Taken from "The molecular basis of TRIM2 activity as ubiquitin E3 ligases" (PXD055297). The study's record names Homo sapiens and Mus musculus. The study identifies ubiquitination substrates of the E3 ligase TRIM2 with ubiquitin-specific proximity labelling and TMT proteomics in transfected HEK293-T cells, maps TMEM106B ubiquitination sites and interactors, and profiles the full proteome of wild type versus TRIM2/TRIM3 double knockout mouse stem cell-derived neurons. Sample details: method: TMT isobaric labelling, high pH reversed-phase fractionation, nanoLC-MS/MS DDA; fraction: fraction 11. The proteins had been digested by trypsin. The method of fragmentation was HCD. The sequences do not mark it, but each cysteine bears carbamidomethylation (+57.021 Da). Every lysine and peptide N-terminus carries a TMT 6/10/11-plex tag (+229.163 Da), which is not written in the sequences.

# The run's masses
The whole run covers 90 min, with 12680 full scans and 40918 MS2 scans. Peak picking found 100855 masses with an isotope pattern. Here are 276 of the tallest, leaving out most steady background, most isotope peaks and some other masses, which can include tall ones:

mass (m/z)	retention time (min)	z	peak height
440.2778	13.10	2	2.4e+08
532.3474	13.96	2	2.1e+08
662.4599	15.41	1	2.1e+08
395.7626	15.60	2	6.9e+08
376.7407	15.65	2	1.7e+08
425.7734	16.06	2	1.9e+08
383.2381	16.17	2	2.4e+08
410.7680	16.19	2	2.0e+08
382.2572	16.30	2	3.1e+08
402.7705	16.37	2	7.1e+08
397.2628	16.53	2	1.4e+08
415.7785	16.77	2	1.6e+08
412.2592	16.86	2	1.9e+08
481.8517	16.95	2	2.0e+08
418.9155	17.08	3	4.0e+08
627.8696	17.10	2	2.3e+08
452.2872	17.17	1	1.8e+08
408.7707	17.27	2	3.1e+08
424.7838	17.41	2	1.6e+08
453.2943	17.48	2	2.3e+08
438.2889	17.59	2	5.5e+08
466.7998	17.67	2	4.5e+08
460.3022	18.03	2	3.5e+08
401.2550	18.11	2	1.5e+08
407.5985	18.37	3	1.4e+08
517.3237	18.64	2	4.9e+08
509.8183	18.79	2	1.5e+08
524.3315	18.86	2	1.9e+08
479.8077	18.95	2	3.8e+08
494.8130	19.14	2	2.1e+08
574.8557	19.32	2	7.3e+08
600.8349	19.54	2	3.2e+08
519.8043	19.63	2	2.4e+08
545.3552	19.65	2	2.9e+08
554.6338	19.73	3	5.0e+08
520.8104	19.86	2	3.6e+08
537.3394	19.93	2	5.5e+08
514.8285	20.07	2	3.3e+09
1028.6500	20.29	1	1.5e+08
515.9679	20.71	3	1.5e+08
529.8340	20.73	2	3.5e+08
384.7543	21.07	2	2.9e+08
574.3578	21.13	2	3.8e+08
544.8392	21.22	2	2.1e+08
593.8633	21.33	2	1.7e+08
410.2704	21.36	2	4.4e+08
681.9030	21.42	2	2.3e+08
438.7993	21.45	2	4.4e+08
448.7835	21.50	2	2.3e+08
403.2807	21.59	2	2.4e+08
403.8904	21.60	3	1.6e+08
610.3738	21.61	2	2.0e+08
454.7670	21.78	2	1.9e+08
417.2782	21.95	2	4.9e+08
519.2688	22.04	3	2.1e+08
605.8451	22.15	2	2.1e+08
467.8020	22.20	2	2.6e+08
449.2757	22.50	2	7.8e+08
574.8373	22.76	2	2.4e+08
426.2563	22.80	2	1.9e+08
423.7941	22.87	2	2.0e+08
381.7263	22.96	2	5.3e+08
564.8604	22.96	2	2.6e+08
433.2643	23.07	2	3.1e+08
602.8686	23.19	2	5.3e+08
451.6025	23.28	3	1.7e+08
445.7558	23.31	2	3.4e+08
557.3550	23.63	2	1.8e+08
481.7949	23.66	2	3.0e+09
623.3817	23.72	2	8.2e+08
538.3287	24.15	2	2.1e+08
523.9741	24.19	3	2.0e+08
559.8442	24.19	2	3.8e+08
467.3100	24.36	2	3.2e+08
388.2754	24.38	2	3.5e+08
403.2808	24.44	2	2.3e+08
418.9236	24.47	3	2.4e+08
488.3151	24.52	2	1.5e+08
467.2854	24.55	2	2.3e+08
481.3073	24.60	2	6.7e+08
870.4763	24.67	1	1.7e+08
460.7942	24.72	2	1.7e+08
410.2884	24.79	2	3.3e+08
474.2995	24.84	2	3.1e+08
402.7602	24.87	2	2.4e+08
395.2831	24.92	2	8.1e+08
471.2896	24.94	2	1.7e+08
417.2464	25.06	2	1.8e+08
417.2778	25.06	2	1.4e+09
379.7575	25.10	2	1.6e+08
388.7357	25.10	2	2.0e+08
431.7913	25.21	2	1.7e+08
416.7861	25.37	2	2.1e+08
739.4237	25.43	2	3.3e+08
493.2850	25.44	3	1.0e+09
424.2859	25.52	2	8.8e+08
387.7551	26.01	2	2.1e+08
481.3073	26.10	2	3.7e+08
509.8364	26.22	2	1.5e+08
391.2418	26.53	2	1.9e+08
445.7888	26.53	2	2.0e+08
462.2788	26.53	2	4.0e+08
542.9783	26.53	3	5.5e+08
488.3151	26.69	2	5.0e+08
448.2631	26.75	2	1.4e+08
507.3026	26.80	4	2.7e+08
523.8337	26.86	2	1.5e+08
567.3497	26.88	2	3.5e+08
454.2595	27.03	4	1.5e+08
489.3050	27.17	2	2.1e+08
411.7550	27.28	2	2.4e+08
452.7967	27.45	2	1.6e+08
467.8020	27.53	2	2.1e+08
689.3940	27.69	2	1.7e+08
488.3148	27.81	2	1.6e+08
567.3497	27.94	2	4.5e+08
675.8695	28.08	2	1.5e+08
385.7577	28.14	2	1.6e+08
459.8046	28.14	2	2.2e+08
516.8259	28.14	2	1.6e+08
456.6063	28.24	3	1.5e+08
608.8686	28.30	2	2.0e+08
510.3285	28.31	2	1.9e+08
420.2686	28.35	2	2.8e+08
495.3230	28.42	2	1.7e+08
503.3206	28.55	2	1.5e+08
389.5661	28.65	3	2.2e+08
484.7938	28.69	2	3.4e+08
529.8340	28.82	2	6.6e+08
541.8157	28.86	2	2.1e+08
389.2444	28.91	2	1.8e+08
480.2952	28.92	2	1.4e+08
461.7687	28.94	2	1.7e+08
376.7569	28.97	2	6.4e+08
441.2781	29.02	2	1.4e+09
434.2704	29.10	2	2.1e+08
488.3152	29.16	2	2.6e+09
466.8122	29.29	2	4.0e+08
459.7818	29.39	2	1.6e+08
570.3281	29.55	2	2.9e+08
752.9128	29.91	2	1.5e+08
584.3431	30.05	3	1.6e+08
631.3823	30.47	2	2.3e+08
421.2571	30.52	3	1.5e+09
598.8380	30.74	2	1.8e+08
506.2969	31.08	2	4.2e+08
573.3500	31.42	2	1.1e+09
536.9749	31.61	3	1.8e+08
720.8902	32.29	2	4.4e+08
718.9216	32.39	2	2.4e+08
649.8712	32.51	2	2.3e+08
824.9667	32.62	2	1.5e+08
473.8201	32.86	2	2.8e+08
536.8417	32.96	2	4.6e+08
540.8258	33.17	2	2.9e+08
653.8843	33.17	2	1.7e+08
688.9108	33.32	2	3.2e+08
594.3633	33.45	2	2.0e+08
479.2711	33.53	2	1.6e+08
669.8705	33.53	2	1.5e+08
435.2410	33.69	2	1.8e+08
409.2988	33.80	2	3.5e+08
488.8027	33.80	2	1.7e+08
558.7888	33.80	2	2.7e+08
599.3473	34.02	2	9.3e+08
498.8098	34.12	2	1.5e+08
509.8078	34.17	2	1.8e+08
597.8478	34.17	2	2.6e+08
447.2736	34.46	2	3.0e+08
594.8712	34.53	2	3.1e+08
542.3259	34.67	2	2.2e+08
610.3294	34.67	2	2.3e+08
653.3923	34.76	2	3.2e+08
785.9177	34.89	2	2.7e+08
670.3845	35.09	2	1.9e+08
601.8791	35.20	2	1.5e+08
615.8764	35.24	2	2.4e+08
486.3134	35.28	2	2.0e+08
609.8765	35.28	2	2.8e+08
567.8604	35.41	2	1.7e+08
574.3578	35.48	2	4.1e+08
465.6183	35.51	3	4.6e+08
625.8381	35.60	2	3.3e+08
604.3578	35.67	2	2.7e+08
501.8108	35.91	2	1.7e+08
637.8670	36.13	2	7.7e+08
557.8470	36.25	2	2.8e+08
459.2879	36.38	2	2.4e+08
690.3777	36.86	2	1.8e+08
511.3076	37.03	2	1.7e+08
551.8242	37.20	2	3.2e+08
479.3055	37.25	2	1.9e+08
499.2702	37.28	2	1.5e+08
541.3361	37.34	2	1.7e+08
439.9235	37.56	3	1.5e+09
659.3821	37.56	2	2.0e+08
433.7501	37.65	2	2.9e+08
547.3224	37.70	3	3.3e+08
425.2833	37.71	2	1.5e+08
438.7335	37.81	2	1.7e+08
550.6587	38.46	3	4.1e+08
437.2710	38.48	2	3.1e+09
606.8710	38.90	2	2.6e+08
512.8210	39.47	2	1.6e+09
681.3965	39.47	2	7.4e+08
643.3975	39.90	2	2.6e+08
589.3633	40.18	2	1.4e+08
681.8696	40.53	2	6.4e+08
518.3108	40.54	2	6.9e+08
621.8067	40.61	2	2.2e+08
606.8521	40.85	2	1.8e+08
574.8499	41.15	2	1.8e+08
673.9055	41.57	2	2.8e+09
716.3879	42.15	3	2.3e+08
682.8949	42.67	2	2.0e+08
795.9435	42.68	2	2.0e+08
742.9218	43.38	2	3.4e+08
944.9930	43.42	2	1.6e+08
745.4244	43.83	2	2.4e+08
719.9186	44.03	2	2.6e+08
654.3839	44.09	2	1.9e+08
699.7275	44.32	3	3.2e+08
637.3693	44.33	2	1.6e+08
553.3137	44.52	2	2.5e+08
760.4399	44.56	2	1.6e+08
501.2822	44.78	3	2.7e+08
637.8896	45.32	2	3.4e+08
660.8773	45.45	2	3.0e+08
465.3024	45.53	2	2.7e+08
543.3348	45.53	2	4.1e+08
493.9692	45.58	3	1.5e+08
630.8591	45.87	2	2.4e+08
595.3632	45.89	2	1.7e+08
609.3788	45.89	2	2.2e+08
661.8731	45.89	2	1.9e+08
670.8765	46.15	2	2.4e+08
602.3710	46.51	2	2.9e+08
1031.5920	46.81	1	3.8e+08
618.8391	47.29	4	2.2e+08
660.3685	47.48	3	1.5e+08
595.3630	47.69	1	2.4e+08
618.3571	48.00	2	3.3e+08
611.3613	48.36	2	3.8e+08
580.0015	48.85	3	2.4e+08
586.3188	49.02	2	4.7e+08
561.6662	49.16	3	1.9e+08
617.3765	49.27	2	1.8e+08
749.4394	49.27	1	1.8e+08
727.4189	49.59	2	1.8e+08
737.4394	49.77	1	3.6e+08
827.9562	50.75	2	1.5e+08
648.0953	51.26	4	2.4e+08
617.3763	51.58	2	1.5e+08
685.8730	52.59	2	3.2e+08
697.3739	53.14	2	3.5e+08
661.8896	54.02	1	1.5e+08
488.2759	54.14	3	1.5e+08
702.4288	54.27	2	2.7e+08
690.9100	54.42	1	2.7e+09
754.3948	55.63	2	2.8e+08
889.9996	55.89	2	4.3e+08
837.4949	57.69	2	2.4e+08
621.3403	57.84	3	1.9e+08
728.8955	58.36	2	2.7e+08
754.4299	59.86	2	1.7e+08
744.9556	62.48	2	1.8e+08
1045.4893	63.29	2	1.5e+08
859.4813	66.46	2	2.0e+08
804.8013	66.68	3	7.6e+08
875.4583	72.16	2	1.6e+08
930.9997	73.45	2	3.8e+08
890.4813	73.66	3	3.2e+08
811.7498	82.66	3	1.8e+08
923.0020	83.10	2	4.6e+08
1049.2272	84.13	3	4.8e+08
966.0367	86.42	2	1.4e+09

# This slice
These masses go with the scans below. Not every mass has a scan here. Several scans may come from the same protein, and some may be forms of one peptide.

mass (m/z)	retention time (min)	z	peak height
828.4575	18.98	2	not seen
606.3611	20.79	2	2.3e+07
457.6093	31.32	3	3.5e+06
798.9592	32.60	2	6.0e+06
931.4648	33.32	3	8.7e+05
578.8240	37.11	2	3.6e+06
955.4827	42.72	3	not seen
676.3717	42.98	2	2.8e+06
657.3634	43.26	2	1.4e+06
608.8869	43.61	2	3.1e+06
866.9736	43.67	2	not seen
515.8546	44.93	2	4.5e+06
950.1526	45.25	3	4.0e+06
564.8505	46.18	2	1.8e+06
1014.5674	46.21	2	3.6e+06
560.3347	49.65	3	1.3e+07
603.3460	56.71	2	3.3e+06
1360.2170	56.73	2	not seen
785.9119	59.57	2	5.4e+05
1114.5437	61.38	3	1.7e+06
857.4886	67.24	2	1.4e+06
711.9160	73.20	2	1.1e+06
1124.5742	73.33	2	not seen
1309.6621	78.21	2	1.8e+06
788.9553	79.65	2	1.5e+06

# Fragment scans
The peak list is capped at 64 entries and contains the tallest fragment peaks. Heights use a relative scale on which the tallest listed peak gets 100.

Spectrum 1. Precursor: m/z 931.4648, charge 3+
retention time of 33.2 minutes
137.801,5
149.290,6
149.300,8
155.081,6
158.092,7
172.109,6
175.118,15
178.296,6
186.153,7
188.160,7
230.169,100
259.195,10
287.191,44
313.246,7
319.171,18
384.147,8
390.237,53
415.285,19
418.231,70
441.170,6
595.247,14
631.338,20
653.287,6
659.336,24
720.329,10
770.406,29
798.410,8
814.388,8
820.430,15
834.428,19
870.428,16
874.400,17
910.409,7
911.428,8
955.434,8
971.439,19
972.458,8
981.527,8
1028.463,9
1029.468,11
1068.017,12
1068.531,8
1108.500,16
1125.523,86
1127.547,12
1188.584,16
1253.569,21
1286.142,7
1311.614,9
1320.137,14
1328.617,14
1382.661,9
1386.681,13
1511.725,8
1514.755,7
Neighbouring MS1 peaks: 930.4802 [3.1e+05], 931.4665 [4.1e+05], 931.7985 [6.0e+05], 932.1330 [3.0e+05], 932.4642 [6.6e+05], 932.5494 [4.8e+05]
Peak annotations:
* 230.169 = cleaved tag
* 1125.523 = y(12)
* 418.231 = b(2)
* 390.237 = a(2)
* 287.191 = b(1)
* 770.406 = y(14)^2
* 659.336 = b(5)
* 1253.569 = b(12)
* 631.338 = a(5)
* 415.285 = int GK
* 834.428 = b(14)^2
* 971.439 = y(10)
* 319.171 = y(3)
* 874.400 = y(9)
* 1108.500 = y(12)-17
* 870.428 = b(8)
* 175.118 = y(1)
* 1029.468 = y(11)+i
* 259.195 = a(1)
* 720.329 = y(7)
* 1028.463 = y(11)
* 384.147 = int PGND
* 158.092 = y(1)-17
* 441.170 = int PGNDG
* 155.081 = int PG
Best match: GMPGSPGGPGNDGKPGPPGSQGESGR [strong]

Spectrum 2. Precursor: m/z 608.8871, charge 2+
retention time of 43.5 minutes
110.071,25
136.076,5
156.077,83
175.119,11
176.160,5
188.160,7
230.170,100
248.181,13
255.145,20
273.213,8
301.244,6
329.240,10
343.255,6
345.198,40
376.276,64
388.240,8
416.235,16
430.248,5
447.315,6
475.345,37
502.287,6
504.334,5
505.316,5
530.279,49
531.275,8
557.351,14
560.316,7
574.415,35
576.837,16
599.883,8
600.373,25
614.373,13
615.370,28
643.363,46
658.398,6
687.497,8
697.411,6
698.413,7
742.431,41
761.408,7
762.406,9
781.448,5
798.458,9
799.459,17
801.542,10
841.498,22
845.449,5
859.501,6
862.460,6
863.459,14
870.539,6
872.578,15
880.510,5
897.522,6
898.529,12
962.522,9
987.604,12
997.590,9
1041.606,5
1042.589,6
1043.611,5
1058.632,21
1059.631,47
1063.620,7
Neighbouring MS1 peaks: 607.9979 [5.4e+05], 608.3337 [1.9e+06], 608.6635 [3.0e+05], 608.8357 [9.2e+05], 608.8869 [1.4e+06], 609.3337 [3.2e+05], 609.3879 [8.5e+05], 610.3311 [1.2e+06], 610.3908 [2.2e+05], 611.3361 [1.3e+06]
Peak annotations:
* 230.170 = cleaved tag
* 376.276 = y(1)
* 530.279 = b(3)
* 643.363 = b(4)
* 742.431 = b(5)
* 345.198 = b(1)
* 475.345 = y(2)
* 574.415 = y(3)
* 615.370 = a(4)
* 600.373 = p-17^2
* 841.498 = b(6)
* 416.235 = b(2)
* 872.578 = y(6)
* 801.542 = y(5)
* 388.240 = a(2)
* 687.497 = y(4)
* 599.883 = p-18^2
* 502.287 = a(3)
Best match: DANIVVK [very strong]

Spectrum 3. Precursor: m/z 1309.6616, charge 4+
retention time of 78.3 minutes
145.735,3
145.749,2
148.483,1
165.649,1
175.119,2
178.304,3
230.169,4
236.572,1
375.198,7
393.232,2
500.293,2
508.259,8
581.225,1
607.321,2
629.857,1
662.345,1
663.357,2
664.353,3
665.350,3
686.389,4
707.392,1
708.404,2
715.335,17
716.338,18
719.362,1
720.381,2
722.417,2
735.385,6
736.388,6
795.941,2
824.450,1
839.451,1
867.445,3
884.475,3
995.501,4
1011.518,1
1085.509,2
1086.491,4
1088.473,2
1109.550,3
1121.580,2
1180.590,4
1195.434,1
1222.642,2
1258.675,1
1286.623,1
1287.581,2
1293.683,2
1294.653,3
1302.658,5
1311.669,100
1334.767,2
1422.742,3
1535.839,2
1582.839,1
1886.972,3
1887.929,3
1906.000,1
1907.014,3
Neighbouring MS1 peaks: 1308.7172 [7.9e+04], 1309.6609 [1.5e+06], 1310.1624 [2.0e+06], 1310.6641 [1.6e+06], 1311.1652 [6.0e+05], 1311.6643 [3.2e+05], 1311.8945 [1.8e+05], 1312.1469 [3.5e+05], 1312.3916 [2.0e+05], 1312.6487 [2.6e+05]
Peak annotations: no ion series assigned
Best match: no confident match

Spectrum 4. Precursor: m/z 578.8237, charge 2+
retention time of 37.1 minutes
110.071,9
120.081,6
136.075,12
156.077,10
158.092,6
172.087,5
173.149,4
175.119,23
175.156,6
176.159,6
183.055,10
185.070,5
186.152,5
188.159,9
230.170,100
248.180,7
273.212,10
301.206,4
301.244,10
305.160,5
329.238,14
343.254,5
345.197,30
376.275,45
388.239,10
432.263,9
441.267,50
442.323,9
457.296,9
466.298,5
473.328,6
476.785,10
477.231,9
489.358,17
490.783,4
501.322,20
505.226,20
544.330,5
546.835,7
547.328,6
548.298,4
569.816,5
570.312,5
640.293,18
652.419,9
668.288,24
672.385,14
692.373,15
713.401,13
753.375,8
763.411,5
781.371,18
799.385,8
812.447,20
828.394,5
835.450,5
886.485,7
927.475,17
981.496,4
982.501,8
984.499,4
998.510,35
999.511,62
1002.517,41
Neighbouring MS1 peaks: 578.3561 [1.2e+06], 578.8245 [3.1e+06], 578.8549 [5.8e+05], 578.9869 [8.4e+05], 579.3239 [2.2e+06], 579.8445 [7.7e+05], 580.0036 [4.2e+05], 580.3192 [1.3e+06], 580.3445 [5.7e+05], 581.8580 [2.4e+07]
Peak annotations:
* 230.170 = cleaved tag
* 175.119 = y(1)
* 329.238 = b(1)
* 672.385 = b(4)
* 136.075 = immonium Y
* 301.244 = a(1)
* 457.296 = b(2)
* 120.081 = immonium F
* 158.092 = y(1)-17
* 544.330 = b(3)
* 835.450 = b(5)
* 570.312 = p-17^2
* 569.816 = p-18^2
* 828.394 = y(6)
* 305.160 = y(2)-17
Best match: VQSQYFR [strong]

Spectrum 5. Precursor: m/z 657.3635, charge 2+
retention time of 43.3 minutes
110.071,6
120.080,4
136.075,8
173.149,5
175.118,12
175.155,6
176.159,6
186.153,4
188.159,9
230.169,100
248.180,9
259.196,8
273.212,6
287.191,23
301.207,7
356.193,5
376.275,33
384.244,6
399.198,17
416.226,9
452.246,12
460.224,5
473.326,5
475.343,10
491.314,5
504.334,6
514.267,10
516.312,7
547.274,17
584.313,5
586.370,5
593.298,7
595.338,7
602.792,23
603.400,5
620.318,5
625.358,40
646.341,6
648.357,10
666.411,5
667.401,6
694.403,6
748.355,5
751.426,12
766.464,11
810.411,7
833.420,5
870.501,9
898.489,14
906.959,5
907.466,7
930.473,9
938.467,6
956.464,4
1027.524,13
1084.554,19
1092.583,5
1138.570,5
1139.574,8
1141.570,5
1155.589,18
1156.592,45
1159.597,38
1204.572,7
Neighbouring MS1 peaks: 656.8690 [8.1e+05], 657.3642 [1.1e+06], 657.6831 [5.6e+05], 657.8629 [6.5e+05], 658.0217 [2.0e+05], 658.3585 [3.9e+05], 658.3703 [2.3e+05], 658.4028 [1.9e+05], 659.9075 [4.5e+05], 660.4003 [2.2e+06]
Peak annotations:
* 230.169 = cleaved tag
* 287.191 = b(1)
* 399.198 = y(4)-17
* 898.489 = b(8)
* 1027.524 = y(11)
* 175.118 = y(1)
* 751.426 = b(7)
* 514.267 = y(11)^2
* 648.357 = p-18^2
* 930.473 = y(10)
* 416.226 = y(4)
* 870.501 = a(8)
* 259.196 = a(1)
* 595.338 = b(5)
* 384.244 = b(2)
* 694.403 = b(6)
* 833.420 = y(9)
* 666.411 = a(6)
* 620.318 = y(6)
* 120.080 = immonium F
Best match: GPPGGVGFPGSR [very strong]

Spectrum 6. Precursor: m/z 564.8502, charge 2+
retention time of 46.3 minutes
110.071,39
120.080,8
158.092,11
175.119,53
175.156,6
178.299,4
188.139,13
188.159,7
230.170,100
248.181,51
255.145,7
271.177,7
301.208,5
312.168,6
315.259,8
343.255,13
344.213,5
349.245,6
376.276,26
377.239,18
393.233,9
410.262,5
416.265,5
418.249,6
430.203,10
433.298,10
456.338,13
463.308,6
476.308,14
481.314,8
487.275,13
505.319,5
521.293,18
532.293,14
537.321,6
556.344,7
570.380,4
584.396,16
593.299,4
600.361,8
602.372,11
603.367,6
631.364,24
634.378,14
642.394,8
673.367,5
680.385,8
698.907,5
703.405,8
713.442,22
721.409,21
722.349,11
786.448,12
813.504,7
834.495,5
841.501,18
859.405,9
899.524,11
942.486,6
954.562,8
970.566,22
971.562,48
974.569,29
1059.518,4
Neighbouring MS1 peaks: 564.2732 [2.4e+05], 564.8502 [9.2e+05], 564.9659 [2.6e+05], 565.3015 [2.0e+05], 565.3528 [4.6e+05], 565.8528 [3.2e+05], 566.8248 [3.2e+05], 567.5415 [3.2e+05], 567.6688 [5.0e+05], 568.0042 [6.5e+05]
Peak annotations:
* 230.170 = cleaved tag
* 175.119 = y(1)
* 713.442 = b(4)
* 841.501 = b(5)
* 584.396 = b(3)
* 456.338 = b(2)
* 343.255 = b(1)
* 786.448 = y(6)
* 158.092 = y(1)-17
* 315.259 = a(1)
* 271.177 = y(2)-17
* 556.344 = p-17^2
* 813.504 = a(5)
* 416.265 = y(3)
* 673.367 = y(5)
Best match: LLQEQLR [weak]; alternatively LIQEQLR [very weak]; alternatively LIQEQIR [very weak]
The sequence fits with Ile and with Leu.

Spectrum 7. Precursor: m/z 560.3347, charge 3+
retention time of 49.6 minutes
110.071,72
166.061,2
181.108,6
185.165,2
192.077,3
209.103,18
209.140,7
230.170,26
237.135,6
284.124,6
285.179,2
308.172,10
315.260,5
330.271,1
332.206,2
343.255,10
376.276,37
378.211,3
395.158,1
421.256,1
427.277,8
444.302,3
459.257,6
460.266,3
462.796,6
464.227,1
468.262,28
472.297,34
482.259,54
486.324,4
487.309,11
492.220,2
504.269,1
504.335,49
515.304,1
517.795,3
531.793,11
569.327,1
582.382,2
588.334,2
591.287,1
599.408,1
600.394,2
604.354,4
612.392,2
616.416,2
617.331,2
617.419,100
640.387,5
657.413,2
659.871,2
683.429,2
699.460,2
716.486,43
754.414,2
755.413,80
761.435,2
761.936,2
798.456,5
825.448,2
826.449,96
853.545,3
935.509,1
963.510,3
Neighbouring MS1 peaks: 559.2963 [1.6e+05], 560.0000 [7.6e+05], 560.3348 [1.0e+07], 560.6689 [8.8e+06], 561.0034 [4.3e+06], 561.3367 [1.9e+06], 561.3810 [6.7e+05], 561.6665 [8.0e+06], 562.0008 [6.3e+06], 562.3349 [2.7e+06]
Peak annotations:
* 617.419 = y(3)
* 826.449 = b(6)
* 755.413 = b(5)
* 110.071 = immonium H
* 482.259 = b(7)^2
* 504.335 = y(2)
* 716.486 = y(4)
* 376.276 = y(1)
* 472.297 = b(2)
* 230.170 = cleaved tag
* 209.103 = int AH
* 531.793 = b(8)^2
* 487.309 = y(2)-17
* 308.172 = int AHV
* 343.255 = b(1)
* 427.277 = y(5)^2
* 209.140 = int HV-28
* 237.135 = int HV
* 462.796 = y(6)^2
* 284.124 = int PAD
* 181.108 = int AH-28
* 640.387 = b(4)
* 798.456 = a(6)
* 315.260 = a(1)
* 604.354 = y(9)^2
* 486.324 = y(2)-18
* 963.510 = b(7)
* 444.302 = a(2)
* 853.545 = y(5)
* 588.334 = b(9)^2
* 600.394 = y(3)-17
* 659.871 = y(10)-18^2
* 492.220 = int PADAH
* 612.392 = a(4)
* 699.460 = y(4)-17
* 421.256 = int AHVL
* 591.287 = int PADAHV
* 935.509 = a(7)
* 599.408 = y(3)-18
Best match: IEPADAHVLQK [very strong]

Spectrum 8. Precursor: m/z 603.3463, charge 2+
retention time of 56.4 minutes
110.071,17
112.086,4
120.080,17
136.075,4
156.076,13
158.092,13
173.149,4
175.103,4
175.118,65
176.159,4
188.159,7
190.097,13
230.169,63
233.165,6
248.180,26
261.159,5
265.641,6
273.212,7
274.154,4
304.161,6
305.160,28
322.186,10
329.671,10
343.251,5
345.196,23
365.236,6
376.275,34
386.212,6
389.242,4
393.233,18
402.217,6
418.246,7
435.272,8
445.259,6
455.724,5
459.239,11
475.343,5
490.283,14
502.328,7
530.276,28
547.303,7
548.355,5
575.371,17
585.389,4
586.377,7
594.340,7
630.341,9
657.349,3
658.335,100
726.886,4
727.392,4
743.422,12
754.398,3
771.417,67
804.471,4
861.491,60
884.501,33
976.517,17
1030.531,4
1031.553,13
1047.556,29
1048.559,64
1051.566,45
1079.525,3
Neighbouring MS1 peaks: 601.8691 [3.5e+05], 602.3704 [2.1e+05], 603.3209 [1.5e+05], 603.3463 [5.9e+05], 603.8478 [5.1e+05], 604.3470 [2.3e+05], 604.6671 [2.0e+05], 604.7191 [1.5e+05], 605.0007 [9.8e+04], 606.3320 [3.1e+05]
Peak annotations:
* 658.335 = b(5)
* 771.417 = b(6)
* 175.118 = y(1)
* 230.169 = cleaved tag
* 861.491 = y(8)
* 884.501 = b(7)
* 305.160 = y(2)-17
* 530.276 = b(4)
* 345.196 = b(1)
* 120.080 = immonium F
* 158.092 = y(1)-17
* 743.422 = a(6)
* 459.239 = b(3)
* 322.186 = y(2)
* 630.341 = a(5)
* 435.272 = y(3)
* 418.246 = y(3)-17
* 594.340 = p-18^2
* 402.217 = b(2)
* 233.165 = int LF-28
* 548.355 = y(4)
* 261.159 = int LF
* 804.471 = y(7)
* 112.086 = immonium R-17
* 754.398 = b(6)-17
Best match: DGGAQLLFR [very strong]

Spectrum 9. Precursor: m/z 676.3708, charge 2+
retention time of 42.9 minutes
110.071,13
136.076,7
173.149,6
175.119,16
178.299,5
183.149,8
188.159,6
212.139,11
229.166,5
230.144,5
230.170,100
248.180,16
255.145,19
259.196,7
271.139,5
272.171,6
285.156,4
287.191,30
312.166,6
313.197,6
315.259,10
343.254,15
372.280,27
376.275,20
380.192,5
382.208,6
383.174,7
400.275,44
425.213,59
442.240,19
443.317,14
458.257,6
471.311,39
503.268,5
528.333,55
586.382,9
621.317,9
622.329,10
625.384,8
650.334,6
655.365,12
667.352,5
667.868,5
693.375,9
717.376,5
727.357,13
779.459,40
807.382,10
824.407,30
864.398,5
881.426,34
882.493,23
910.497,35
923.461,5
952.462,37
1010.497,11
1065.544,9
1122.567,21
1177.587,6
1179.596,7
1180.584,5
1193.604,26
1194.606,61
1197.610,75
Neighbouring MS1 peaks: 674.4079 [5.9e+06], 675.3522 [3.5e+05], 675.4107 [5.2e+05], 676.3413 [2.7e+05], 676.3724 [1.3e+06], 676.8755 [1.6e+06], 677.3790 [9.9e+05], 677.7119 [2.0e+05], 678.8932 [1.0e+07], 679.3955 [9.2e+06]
Peak annotations:
* 230.170 = cleaved tag
* 425.213 = y(4)-17
* 528.333 = b(4)
* 400.275 = b(2)
* 779.459 = b(7)
* 471.311 = b(3)
* 952.462 = y(10)
* 910.497 = b(8)
* 881.426 = y(9)
* 287.191 = b(1)
* 824.407 = y(8)
* 372.280 = a(2)
* 442.240 = y(4)
* 255.145 = y(2)-17
* 175.119 = y(1)
* 443.317 = a(3)
* 727.357 = y(7)
* 807.382 = y(8)-17
* 1065.544 = y(11)
* 625.384 = b(5)
* 259.196 = a(1)
* 383.174 = int PPGM
* 312.166 = y(3)-17
* 272.171 = y(2)
* 864.398 = y(9)-17
Best match: GLAGPPGMP[Oxidation]GPR [strong]

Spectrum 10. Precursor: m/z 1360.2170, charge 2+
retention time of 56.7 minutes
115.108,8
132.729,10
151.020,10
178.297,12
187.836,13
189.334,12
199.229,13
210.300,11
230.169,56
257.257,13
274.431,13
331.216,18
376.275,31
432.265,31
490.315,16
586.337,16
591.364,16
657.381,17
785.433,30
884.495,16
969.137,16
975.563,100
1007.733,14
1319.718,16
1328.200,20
Peak annotations:
* 975.563 = y(7)
* 230.169 = cleaved tag
* 432.265 = b(2)
* 376.275 = y(1)
* 785.433 = b(6)
* 331.216 = b(1)
* 657.381 = b(5)
* 884.495 = b(7)
* 591.364 = y(3)
* 586.337 = b(4)
* 490.315 = y(2)
Best match: TTPGAQVSNLGM[Oxidation]ENVPLSSTNK [strong]

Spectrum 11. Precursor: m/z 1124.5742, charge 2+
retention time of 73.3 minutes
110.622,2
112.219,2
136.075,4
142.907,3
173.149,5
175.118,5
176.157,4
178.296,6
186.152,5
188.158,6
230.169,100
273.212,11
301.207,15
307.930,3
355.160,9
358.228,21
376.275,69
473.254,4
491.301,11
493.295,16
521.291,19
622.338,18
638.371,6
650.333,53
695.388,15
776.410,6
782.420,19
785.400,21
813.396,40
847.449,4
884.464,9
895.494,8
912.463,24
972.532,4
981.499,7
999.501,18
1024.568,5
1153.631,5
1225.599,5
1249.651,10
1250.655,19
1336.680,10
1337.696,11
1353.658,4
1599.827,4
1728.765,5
Peak annotations:
* 230.169 = cleaved tag
* 376.275 = y(1)
* 650.333 = b(4)
* 813.396 = b(5)
* 912.463 = b(6)
* 785.400 = a(5)
* 358.228 = b(2)
* 521.291 = b(3)
* 782.420 = y(5)
* 622.338 = a(4)
* 999.501 = b(7)
* 493.295 = a(3)
* 695.388 = y(4)
* 301.207 = b(1)
* 491.301 = y(2)
* 273.212 = a(1)
* 1336.680 = y(10)
* 1249.651 = y(9)
* 884.464 = a(6)
* 355.160 = int PEQ
* 895.494 = y(6)
* 981.499 = b(7)-18
* 638.371 = y(3)
* 1225.599 = b(9)
* 1353.658 = b(10)
* 136.075 = immonium Y
Best match: AGYEYVSPEQLSGFDK [strong]

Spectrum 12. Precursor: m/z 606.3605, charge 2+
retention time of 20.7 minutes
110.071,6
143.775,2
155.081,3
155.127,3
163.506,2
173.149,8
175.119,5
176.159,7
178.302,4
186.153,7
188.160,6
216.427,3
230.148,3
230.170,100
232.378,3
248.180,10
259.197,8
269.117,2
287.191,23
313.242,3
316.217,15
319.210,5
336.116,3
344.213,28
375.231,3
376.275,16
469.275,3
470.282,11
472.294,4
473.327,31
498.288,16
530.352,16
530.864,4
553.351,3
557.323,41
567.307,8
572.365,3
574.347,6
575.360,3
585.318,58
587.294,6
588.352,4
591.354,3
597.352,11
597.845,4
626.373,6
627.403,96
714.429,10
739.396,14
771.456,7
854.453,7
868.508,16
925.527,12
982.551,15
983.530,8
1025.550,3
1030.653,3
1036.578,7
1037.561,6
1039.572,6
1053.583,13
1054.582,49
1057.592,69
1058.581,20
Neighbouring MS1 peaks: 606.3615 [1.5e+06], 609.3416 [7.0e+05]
Peak annotations:
* 230.170 = cleaved tag
* 627.403 = y(4)
* 585.318 = b(5)
* 557.323 = a(5)
* 473.327 = y(2)
* 344.213 = b(2)
* 287.191 = b(1)
* 868.508 = y(7)
* 376.275 = y(1)
* 498.288 = b(4)
* 530.352 = y(3)
* 316.217 = a(2)
* 739.396 = b(7)
* 925.527 = y(8)
* 597.352 = p-18^2
* 714.429 = y(5)
* 259.197 = a(1)
* 567.307 = b(5)-18
* 771.456 = y(6)
* 597.845 = p-17^2
* 155.081 = int GP
Best match: GGPGSPGPK [very strong]

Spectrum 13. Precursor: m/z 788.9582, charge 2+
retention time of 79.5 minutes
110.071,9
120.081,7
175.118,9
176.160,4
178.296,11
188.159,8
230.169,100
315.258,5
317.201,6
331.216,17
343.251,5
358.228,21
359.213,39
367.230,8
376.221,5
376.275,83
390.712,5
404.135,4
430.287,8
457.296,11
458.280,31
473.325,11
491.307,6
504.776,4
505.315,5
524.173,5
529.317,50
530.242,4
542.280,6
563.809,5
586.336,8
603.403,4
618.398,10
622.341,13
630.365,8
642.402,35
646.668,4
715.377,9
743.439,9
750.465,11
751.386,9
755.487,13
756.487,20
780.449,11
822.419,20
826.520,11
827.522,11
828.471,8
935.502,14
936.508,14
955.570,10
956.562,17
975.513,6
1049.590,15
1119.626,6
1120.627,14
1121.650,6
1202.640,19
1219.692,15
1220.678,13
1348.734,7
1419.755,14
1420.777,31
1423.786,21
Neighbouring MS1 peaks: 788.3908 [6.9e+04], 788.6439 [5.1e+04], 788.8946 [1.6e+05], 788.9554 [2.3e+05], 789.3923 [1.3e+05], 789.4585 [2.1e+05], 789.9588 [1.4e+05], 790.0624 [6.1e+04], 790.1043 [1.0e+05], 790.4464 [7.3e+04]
Peak annotations:
* 230.169 = cleaved tag
* 376.275 = y(1)
* 529.317 = b(3)
* 359.213 = b(1)
* 642.402 = b(4)
* 458.280 = b(2)
* 822.419 = y(5)
* 331.216 = a(1)
* 936.508 = y(6)+i
* 935.502 = y(6)
* 622.341 = y(3)
* 755.487 = b(5)
* 827.522 = b(6)+i
* 780.449 = p-17^2
* 826.520 = b(6)
* 955.570 = b(7)
* 751.386 = y(4)
* 430.287 = a(2)
* 1119.626 = y(8)
* 491.307 = y(2)
Best match: EVALLAEMDK [very strong]

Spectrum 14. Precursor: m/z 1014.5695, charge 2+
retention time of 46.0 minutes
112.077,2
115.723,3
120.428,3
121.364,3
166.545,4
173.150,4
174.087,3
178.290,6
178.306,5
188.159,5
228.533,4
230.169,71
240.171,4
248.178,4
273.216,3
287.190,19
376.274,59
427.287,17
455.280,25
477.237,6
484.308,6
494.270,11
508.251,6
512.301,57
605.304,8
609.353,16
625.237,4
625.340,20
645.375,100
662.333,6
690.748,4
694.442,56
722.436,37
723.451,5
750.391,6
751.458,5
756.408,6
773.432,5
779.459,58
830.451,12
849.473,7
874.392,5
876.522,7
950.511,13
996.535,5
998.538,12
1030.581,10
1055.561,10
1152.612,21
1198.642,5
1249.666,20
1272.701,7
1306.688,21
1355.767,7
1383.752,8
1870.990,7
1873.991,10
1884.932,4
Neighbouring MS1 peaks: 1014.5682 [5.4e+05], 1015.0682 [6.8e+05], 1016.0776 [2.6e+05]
Peak annotations:
* 645.375 = y(4)
* 230.169 = cleaved tag
* 376.274 = y(1)
* 779.459 = b(7)
* 512.301 = b(4)
* 694.442 = a(6)
* 722.436 = b(6)
* 455.280 = b(3)
* 1152.612 = y(10)
* 1306.688 = y(12)
* 1249.666 = y(11)
* 625.340 = y(11)^2
* 287.190 = b(1)
* 427.287 = a(3)
* 609.353 = b(5)
* 830.451 = y(6)
* 998.538 = y(8)
* 1030.581 = b(10)
* 1055.561 = y(9)
* 1383.752 = b(14)
* 484.308 = a(4)
* 756.408 = y(5)-17
* 508.251 = int PGPAGQ
* 751.458 = a(7)
* 773.432 = y(5)
Best match: GPAGPIGPPGPAGQPGDK [very strong]

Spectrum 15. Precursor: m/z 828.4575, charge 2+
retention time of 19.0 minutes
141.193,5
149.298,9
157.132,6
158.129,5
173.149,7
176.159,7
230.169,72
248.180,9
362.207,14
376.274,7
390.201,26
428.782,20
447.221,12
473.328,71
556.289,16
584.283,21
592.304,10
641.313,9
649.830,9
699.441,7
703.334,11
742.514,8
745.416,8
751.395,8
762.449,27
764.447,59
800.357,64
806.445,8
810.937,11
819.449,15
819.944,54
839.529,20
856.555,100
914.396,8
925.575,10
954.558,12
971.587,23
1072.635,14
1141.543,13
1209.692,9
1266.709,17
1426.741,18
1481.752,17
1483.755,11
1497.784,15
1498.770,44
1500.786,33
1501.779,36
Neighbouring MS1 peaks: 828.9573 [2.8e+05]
Peak annotations:
* 856.555 = y(5)
* 230.169 = cleaved tag
* 473.328 = y(2)
* 800.357 = b(5)
* 819.944 = p-17^2
* 390.201 = b(1)
* 971.587 = y(6)
* 584.283 = b(3)
* 839.529 = y(5)-17
* 428.782 = y(5)^2
* 1266.709 = y(9)
* 556.289 = a(3)
* 819.449 = p-18^2
* 1072.635 = y(7)
* 362.207 = a(1)
* 447.221 = b(2)
* 954.558 = y(6)-17
* 592.304 = b(8)^2
* 1209.692 = y(8)
* 914.396 = b(6)
* 742.514 = y(4)
* 376.274 = y(1)
Best match: CGHTN[Deamidated]NLRPK [very strong]

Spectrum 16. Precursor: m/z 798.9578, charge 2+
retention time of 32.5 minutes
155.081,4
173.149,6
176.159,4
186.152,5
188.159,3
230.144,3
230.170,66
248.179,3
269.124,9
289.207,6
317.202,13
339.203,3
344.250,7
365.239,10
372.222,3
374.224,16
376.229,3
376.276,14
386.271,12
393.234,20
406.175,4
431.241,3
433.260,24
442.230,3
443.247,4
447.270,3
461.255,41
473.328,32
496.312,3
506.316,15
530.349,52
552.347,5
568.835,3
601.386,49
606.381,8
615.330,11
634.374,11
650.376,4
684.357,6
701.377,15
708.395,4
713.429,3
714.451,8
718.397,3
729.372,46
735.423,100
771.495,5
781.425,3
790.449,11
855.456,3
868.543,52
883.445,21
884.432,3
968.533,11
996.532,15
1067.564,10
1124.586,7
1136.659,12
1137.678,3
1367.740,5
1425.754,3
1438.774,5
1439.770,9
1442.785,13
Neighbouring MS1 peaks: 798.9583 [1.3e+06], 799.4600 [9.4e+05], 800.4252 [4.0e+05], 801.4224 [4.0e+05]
Peak annotations:
* 230.170 = cleaved tag
* 530.349 = y(3)
* 868.543 = y(7)
* 601.386 = y(4)
* 729.372 = b(6)
* 461.255 = b(3)
* 473.328 = y(2)
* 433.260 = a(3)
* 883.445 = b(8)
* 374.224 = b(2)
* 701.377 = a(6)
* 996.532 = b(9)
* 376.276 = y(1)
* 317.202 = b(1)
* 1136.659 = y(10)
* 790.449 = p-17^2
* 968.533 = a(9)
* 615.330 = b(5)
* 1067.564 = b(10)
* 269.124 = int PGN
* 1124.586 = b(11)
* 289.207 = a(1)
* 771.495 = y(6)
* 155.081 = int PG
* 443.247 = b(3)-18
* 568.835 = y(10)^2
* 855.456 = a(8)
* 339.203 = int PGIA
Best match: SGSPGNPGIAGPK [very strong]

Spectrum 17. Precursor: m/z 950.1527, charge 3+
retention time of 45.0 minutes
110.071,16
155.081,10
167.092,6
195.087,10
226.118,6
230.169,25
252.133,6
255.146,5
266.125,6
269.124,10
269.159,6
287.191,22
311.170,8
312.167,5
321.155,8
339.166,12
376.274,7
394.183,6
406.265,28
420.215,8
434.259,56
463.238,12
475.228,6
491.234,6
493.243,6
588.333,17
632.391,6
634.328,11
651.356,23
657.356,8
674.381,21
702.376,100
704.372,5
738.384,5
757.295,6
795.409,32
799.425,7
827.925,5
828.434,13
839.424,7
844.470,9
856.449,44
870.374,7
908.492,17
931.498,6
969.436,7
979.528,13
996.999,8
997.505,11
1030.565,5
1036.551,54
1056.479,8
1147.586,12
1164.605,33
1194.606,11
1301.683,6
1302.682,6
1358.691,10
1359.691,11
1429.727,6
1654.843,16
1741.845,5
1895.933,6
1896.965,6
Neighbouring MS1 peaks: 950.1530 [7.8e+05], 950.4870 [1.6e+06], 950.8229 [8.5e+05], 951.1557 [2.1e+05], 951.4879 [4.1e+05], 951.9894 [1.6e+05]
Peak annotations:
* 702.376 = b(5)
* 434.259 = b(2)
* 1036.551 = y(12)
* 856.449 = b(7)
* 1164.605 = y(13)
* 795.409 = y(9)
* 406.265 = a(2)
* 230.169 = cleaved tag
* 651.356 = y(7)
* 287.191 = b(1)
* 674.381 = a(5)
* 908.492 = y(10)
* 588.333 = b(4)
* 110.071 = immonium H
* 1654.843 = y(19)
* 979.528 = y(11)
* 339.166 = int PPGS
* 1147.586 = y(13)-17
* 634.328 = y(7)-17
* 997.505 = y(23)^2+i
* 1359.691 = y(15)+i
* 1194.606 = b(11)
* 269.124 = int PGN
* 1358.691 = y(15)
* 195.087 = int GH
* 155.081 = int PG
* 996.999 = y(23)^2
* 799.425 = b(6)
* 839.424 = b(7)-17
* 394.183 = int AGHQ
* 491.234 = int PGAAGH
* 493.243 = int PGPPGS
* 252.133 = int PGP
* 1895.933 = y(22)
* 167.092 = int GH-28
* 226.118 = int PGA
* 266.125 = int HQ
* 1429.727 = y(16)
* 827.925 = y(19)^2
* 312.167 = y(3)-17
* 738.384 = y(8)
* 255.146 = y(2)-17
Best match: GFPGNPGPPGSPGAAGHQGAIGSPGPAGPR [very strong]

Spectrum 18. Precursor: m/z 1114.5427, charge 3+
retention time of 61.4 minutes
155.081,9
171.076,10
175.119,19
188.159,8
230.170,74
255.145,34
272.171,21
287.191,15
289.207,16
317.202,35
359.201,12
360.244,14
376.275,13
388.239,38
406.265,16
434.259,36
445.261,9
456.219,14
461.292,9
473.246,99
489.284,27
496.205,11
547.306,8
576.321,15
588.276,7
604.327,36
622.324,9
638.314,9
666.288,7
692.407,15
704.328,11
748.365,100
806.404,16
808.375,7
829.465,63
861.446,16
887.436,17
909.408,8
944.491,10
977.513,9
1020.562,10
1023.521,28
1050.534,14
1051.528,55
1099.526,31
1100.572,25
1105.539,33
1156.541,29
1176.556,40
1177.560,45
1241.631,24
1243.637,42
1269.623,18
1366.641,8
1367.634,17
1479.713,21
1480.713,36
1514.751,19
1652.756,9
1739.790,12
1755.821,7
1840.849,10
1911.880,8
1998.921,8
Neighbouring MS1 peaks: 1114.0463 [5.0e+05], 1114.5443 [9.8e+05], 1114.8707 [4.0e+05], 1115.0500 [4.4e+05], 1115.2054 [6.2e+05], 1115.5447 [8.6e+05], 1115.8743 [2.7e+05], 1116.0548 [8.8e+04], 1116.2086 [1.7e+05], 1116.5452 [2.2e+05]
Peak annotations:
* 230.170 = cleaved tag
* 829.465 = y(7)
* 1243.637 = y(11)
* 434.259 = b(2)
* 604.327 = b(4)
* 1099.526 = b(9)
* 1156.541 = b(10)
* 1241.631 = a(11)
* 175.119 = y(1)
* 1514.751 = y(14)
* 1269.623 = b(11)
* 887.436 = b(7)
* 406.265 = a(2)
* 806.404 = y(15)^2
* 692.407 = y(6)
* 287.191 = b(1)
* 496.205 = int P[Oxidation]P[Oxidation]GPD
* 944.491 = y(8)
* 622.324 = y(11)^2
* 547.306 = b(3)
Best match: GFP[Oxidation]GP[Oxidation]P[Oxidation]GPDGLP[Oxidation]GSM[Oxidation]GPP[Oxidation]GTP[Oxidation]SVDHGFLVTR [very weak]

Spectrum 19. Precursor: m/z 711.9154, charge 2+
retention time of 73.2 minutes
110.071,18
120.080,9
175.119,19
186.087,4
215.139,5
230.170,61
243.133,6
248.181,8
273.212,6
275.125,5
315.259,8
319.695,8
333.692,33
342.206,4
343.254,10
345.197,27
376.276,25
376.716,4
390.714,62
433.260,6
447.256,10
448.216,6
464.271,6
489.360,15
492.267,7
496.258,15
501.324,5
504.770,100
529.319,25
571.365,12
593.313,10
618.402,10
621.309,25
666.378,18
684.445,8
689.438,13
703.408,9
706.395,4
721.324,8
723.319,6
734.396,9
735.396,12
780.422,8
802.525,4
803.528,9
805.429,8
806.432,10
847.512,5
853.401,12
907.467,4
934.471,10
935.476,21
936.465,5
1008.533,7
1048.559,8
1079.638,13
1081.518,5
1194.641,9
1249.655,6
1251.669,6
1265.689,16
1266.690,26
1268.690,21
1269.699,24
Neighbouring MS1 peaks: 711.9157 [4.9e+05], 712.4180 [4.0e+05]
Peak annotations:
* 230.170 = cleaved tag
* 345.197 = b(1)
* 621.309 = b(3)
* 376.276 = y(1)
* 489.360 = y(2)
* 689.438 = y(4)
* 618.402 = y(3)
* 934.471 = b(6)
* 593.313 = a(3)
* 734.396 = b(4)
* 120.080 = immonium F
* 703.408 = p-17^2
* 805.429 = b(5)
* 492.267 = b(2)
* 464.271 = a(2)
* 706.395 = a(4)
* 802.525 = y(5)
Best match: DFEIAELK [very strong]

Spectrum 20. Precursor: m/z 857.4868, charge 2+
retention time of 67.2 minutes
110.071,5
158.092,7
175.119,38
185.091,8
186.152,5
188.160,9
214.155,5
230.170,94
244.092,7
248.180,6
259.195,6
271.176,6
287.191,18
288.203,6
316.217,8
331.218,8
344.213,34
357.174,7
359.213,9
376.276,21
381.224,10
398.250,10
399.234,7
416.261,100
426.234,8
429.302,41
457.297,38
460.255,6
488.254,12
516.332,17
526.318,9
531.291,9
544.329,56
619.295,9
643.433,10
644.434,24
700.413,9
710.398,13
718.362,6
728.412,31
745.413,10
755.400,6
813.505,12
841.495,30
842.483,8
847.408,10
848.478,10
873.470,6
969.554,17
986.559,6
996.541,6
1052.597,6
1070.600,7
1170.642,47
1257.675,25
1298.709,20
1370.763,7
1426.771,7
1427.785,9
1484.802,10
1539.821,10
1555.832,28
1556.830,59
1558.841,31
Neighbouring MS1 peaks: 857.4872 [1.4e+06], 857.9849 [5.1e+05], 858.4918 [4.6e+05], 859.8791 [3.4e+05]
Peak annotations:
* 416.261 = y(3)
* 230.170 = cleaved tag
* 544.329 = b(4)
* 1170.642 = y(10)
* 429.302 = a(3)
* 175.119 = y(1)
* 457.297 = b(3)
* 344.213 = b(2)
* 728.412 = b(6)
* 841.495 = b(7)
* 1257.675 = y(11)
* 1298.709 = b(11)
* 287.191 = b(1)
* 516.332 = a(4)
* 969.554 = b(8)
* 710.398 = b(6)-18
* 813.505 = a(7)
* 848.478 = p-18^2
* 745.413 = y(6)
* 398.250 = y(3)-18
* 1427.785 = y(13)
* 531.291 = y(4)
* 526.318 = b(4)-18
* 700.413 = a(6)
* 426.234 = int PSIQ
* 316.217 = a(2)
* 185.091 = int SP
* 1426.771 = b(12)
* 244.092 = int DQ
* 158.092 = y(1)-17
* 1070.600 = b(9)
* 1370.763 = y(12)
* 357.174 = int LDQ
* 399.234 = y(3)-17
* 873.470 = y(7)
* 259.195 = a(1)
* 288.203 = y(2)
* 1052.597 = b(9)-18
* 271.176 = y(2)-17
* 986.559 = y(8)
Best match: GGLSPSIQTLDQIR [very strong]

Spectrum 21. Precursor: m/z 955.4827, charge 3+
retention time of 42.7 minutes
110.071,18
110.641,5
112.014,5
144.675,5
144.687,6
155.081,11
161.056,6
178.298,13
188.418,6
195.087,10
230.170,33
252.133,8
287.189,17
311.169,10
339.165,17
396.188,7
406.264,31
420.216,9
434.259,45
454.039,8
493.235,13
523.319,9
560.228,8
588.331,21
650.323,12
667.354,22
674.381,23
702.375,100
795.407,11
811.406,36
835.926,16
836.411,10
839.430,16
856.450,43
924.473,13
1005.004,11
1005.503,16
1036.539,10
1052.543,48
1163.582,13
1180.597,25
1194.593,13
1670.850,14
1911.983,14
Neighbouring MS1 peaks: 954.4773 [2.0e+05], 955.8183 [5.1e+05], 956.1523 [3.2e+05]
Peak annotations:
* 702.375 = b(5)
* 1052.543 = y(12)
* 434.259 = b(2)
* 856.450 = b(7)
* 811.406 = y(9)
* 230.170 = cleaved tag
* 406.264 = a(2)
* 1180.597 = y(13)
* 674.381 = a(5)
* 667.354 = y(7)
* 588.331 = b(4)
* 110.071 = immonium H
* 287.189 = b(1)
* 339.165 = int PPGS
* 1005.503 = y(23)^2+i
* 839.430 = b(7)-17
* 835.926 = y(19)^2
* 1670.850 = y(19)
* 924.473 = y(10)
* 1163.582 = y(13)-17
* 1194.593 = b(11)
* 650.323 = y(7)-17
* 1005.004 = y(23)^2
* 155.081 = int PG
* 195.087 = int GH
* 252.133 = int PGP
* 396.188 = int PGSPG
Best match: GFPGNPGPPGSPGAAGHQGAIGSP[Oxidation]GPAGPR [very weak]

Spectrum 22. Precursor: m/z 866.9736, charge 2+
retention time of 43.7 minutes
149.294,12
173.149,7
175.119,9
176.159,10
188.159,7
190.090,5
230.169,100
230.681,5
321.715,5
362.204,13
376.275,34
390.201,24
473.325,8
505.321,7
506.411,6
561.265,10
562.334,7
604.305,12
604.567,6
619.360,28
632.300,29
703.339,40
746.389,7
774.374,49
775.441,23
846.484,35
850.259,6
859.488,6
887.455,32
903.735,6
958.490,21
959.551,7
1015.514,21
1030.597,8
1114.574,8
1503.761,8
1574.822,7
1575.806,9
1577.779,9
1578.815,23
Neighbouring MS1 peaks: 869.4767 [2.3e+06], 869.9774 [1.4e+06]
Peak annotations:
* 230.169 = cleaved tag
* 774.374 = b(7)
* 703.339 = b(6)
* 846.484 = y(7)
* 376.275 = y(1)
* 887.455 = b(8)
* 632.300 = b(5)
* 619.360 = y(4)
* 390.201 = b(1)
* 775.441 = y(6)
* 958.490 = b(9)
* 1015.514 = b(10)
* 362.204 = a(1)
* 604.305 = a(5)
* 561.265 = b(4)
* 1114.574 = b(11)
* 1030.597 = y(9)
* 505.321 = y(2)
* 562.334 = y(3)
Best match: CGGGAAAIAGVGGEK [very strong]

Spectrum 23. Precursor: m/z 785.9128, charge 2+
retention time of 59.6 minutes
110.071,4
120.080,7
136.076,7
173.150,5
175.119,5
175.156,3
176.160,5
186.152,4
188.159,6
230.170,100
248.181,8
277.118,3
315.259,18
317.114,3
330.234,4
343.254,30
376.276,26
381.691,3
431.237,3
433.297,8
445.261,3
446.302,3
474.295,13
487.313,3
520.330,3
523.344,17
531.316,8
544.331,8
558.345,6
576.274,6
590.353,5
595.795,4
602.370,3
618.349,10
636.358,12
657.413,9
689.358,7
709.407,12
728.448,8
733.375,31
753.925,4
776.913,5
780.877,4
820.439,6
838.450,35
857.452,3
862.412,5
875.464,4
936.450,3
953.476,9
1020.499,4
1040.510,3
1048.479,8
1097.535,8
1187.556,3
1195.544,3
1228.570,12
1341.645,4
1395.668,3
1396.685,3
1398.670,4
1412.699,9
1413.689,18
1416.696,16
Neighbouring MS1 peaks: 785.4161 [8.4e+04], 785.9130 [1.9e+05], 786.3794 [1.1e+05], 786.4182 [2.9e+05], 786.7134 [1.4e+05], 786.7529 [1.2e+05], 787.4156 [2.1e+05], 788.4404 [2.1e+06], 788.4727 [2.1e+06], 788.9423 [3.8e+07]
Peak annotations:
* 230.170 = cleaved tag
* 838.450 = y(5)
* 733.375 = b(5)
* 343.254 = b(1)
* 376.276 = y(1)
* 315.259 = a(1)
* 523.344 = y(2)
* 474.295 = b(2)
* 709.407 = y(4)
* 1228.570 = y(9)
* 618.349 = b(4)
* 953.476 = y(6)
* 1048.479 = b(8)
* 531.316 = b(3)
* 1097.535 = y(8)
* 120.080 = immonium F
* 820.439 = y(5)-18
* 776.913 = p-18^2
* 590.353 = a(4)
* 862.412 = b(6)
* 446.302 = a(2)
* 1195.544 = b(9)
* 1040.510 = y(7)
* 277.118 = int EF
* 936.450 = y(6)-17
Best match: LMGSN[Deamidated]EGEFK [very strong]

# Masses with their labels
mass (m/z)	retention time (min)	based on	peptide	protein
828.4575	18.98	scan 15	CGHTN[Deamidated]NLRPK	Uba52
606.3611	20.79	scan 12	GGPGSPGPK	Col3a1
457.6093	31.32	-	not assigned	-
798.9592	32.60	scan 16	SGSPGNPGIAGPK	Col3a1
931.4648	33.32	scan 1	GMPGSPGGPGNDGKPGPPGSQGESGR	Col3a1
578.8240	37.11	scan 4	VQSQYFR	Amot
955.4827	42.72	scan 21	GFPGNPGPPGSPGAAGHQGAIGSP[Oxidation]GPAGPR (only a guess)	Col3a1, if the peptide is right
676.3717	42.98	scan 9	GLAGPPGMP[Oxidation]GPR	Col3a1
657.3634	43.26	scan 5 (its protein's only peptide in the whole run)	GPPGGVGFPGSR	Col4a1 (rests on one peptide)
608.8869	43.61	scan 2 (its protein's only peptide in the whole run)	DANIVVK	Lrif1 (rests on one peptide)
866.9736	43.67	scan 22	CGGGAAAIAGVGGEK	Col3a1
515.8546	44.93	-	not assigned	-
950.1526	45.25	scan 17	GFPGNPGPPGSPGAAGHQGAIGSPGPAGPR	Col3a1
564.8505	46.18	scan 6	LLQEQLR (I or L uncertain)	Amot (or a close relative)
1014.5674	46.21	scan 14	GPAGPIGPPGPAGQPGDK	Col3a1
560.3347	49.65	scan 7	IEPADAHVLQK	Naa50
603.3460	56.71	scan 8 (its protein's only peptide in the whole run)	DGGAQLLFR	Ano10 (rests on one peptide)
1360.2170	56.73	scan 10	TTPGAQVSNLGM[Oxidation]ENVPLSSTNK	Spats2
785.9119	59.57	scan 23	LMGSN[Deamidated]EGEFK	Col3a1
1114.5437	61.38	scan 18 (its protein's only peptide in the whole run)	GFP[Oxidation]GP[Oxidation]P[Oxidation]GPDGLP[Oxidation]GSM[Oxidation]GPP[Oxidation]GTP[Oxidation]SVDHGFLVTR (only a guess)	Col4a1, if the peptide is right (rests on one peptide)
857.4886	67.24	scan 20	GGLSPSIQTLDQIR	Ppp4c
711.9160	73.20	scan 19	DFEIAELK	Trip11
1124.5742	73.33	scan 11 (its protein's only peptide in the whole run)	AGYEYVSPEQLSGFDK	Selenoi (rests on one peptide)
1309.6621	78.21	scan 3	not assigned	-
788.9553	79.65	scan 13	EVALLAEMDK	Spats2

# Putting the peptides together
- Scans 1, 9, 12, 14, 16, 17, 22 and 23: 8 peptides of Collagen alpha-1(III) chain (Col3a1, P08121). These scans cover residues 536-561, 731-739, 761-778, 910-922, 956-967, 1109-1138, 1196-1210 and 1390-1399 of its 1464 residues. Scan 21 may belong here too.
- Scans 4 and 6: 2 peptides of Angiomotin (Amot, Q8VHG2). These scans cover residues 18-24 and 115-121 of its 1126 residues. 1 of the peptides could also come from a close relative.
- Scans 10 and 13: 2 peptides of Spermatogenesis-associated serine-rich protein 2 (Spats2, Q8K1N4). These scans cover residues 211-232 and 285-294 of its 545 residues.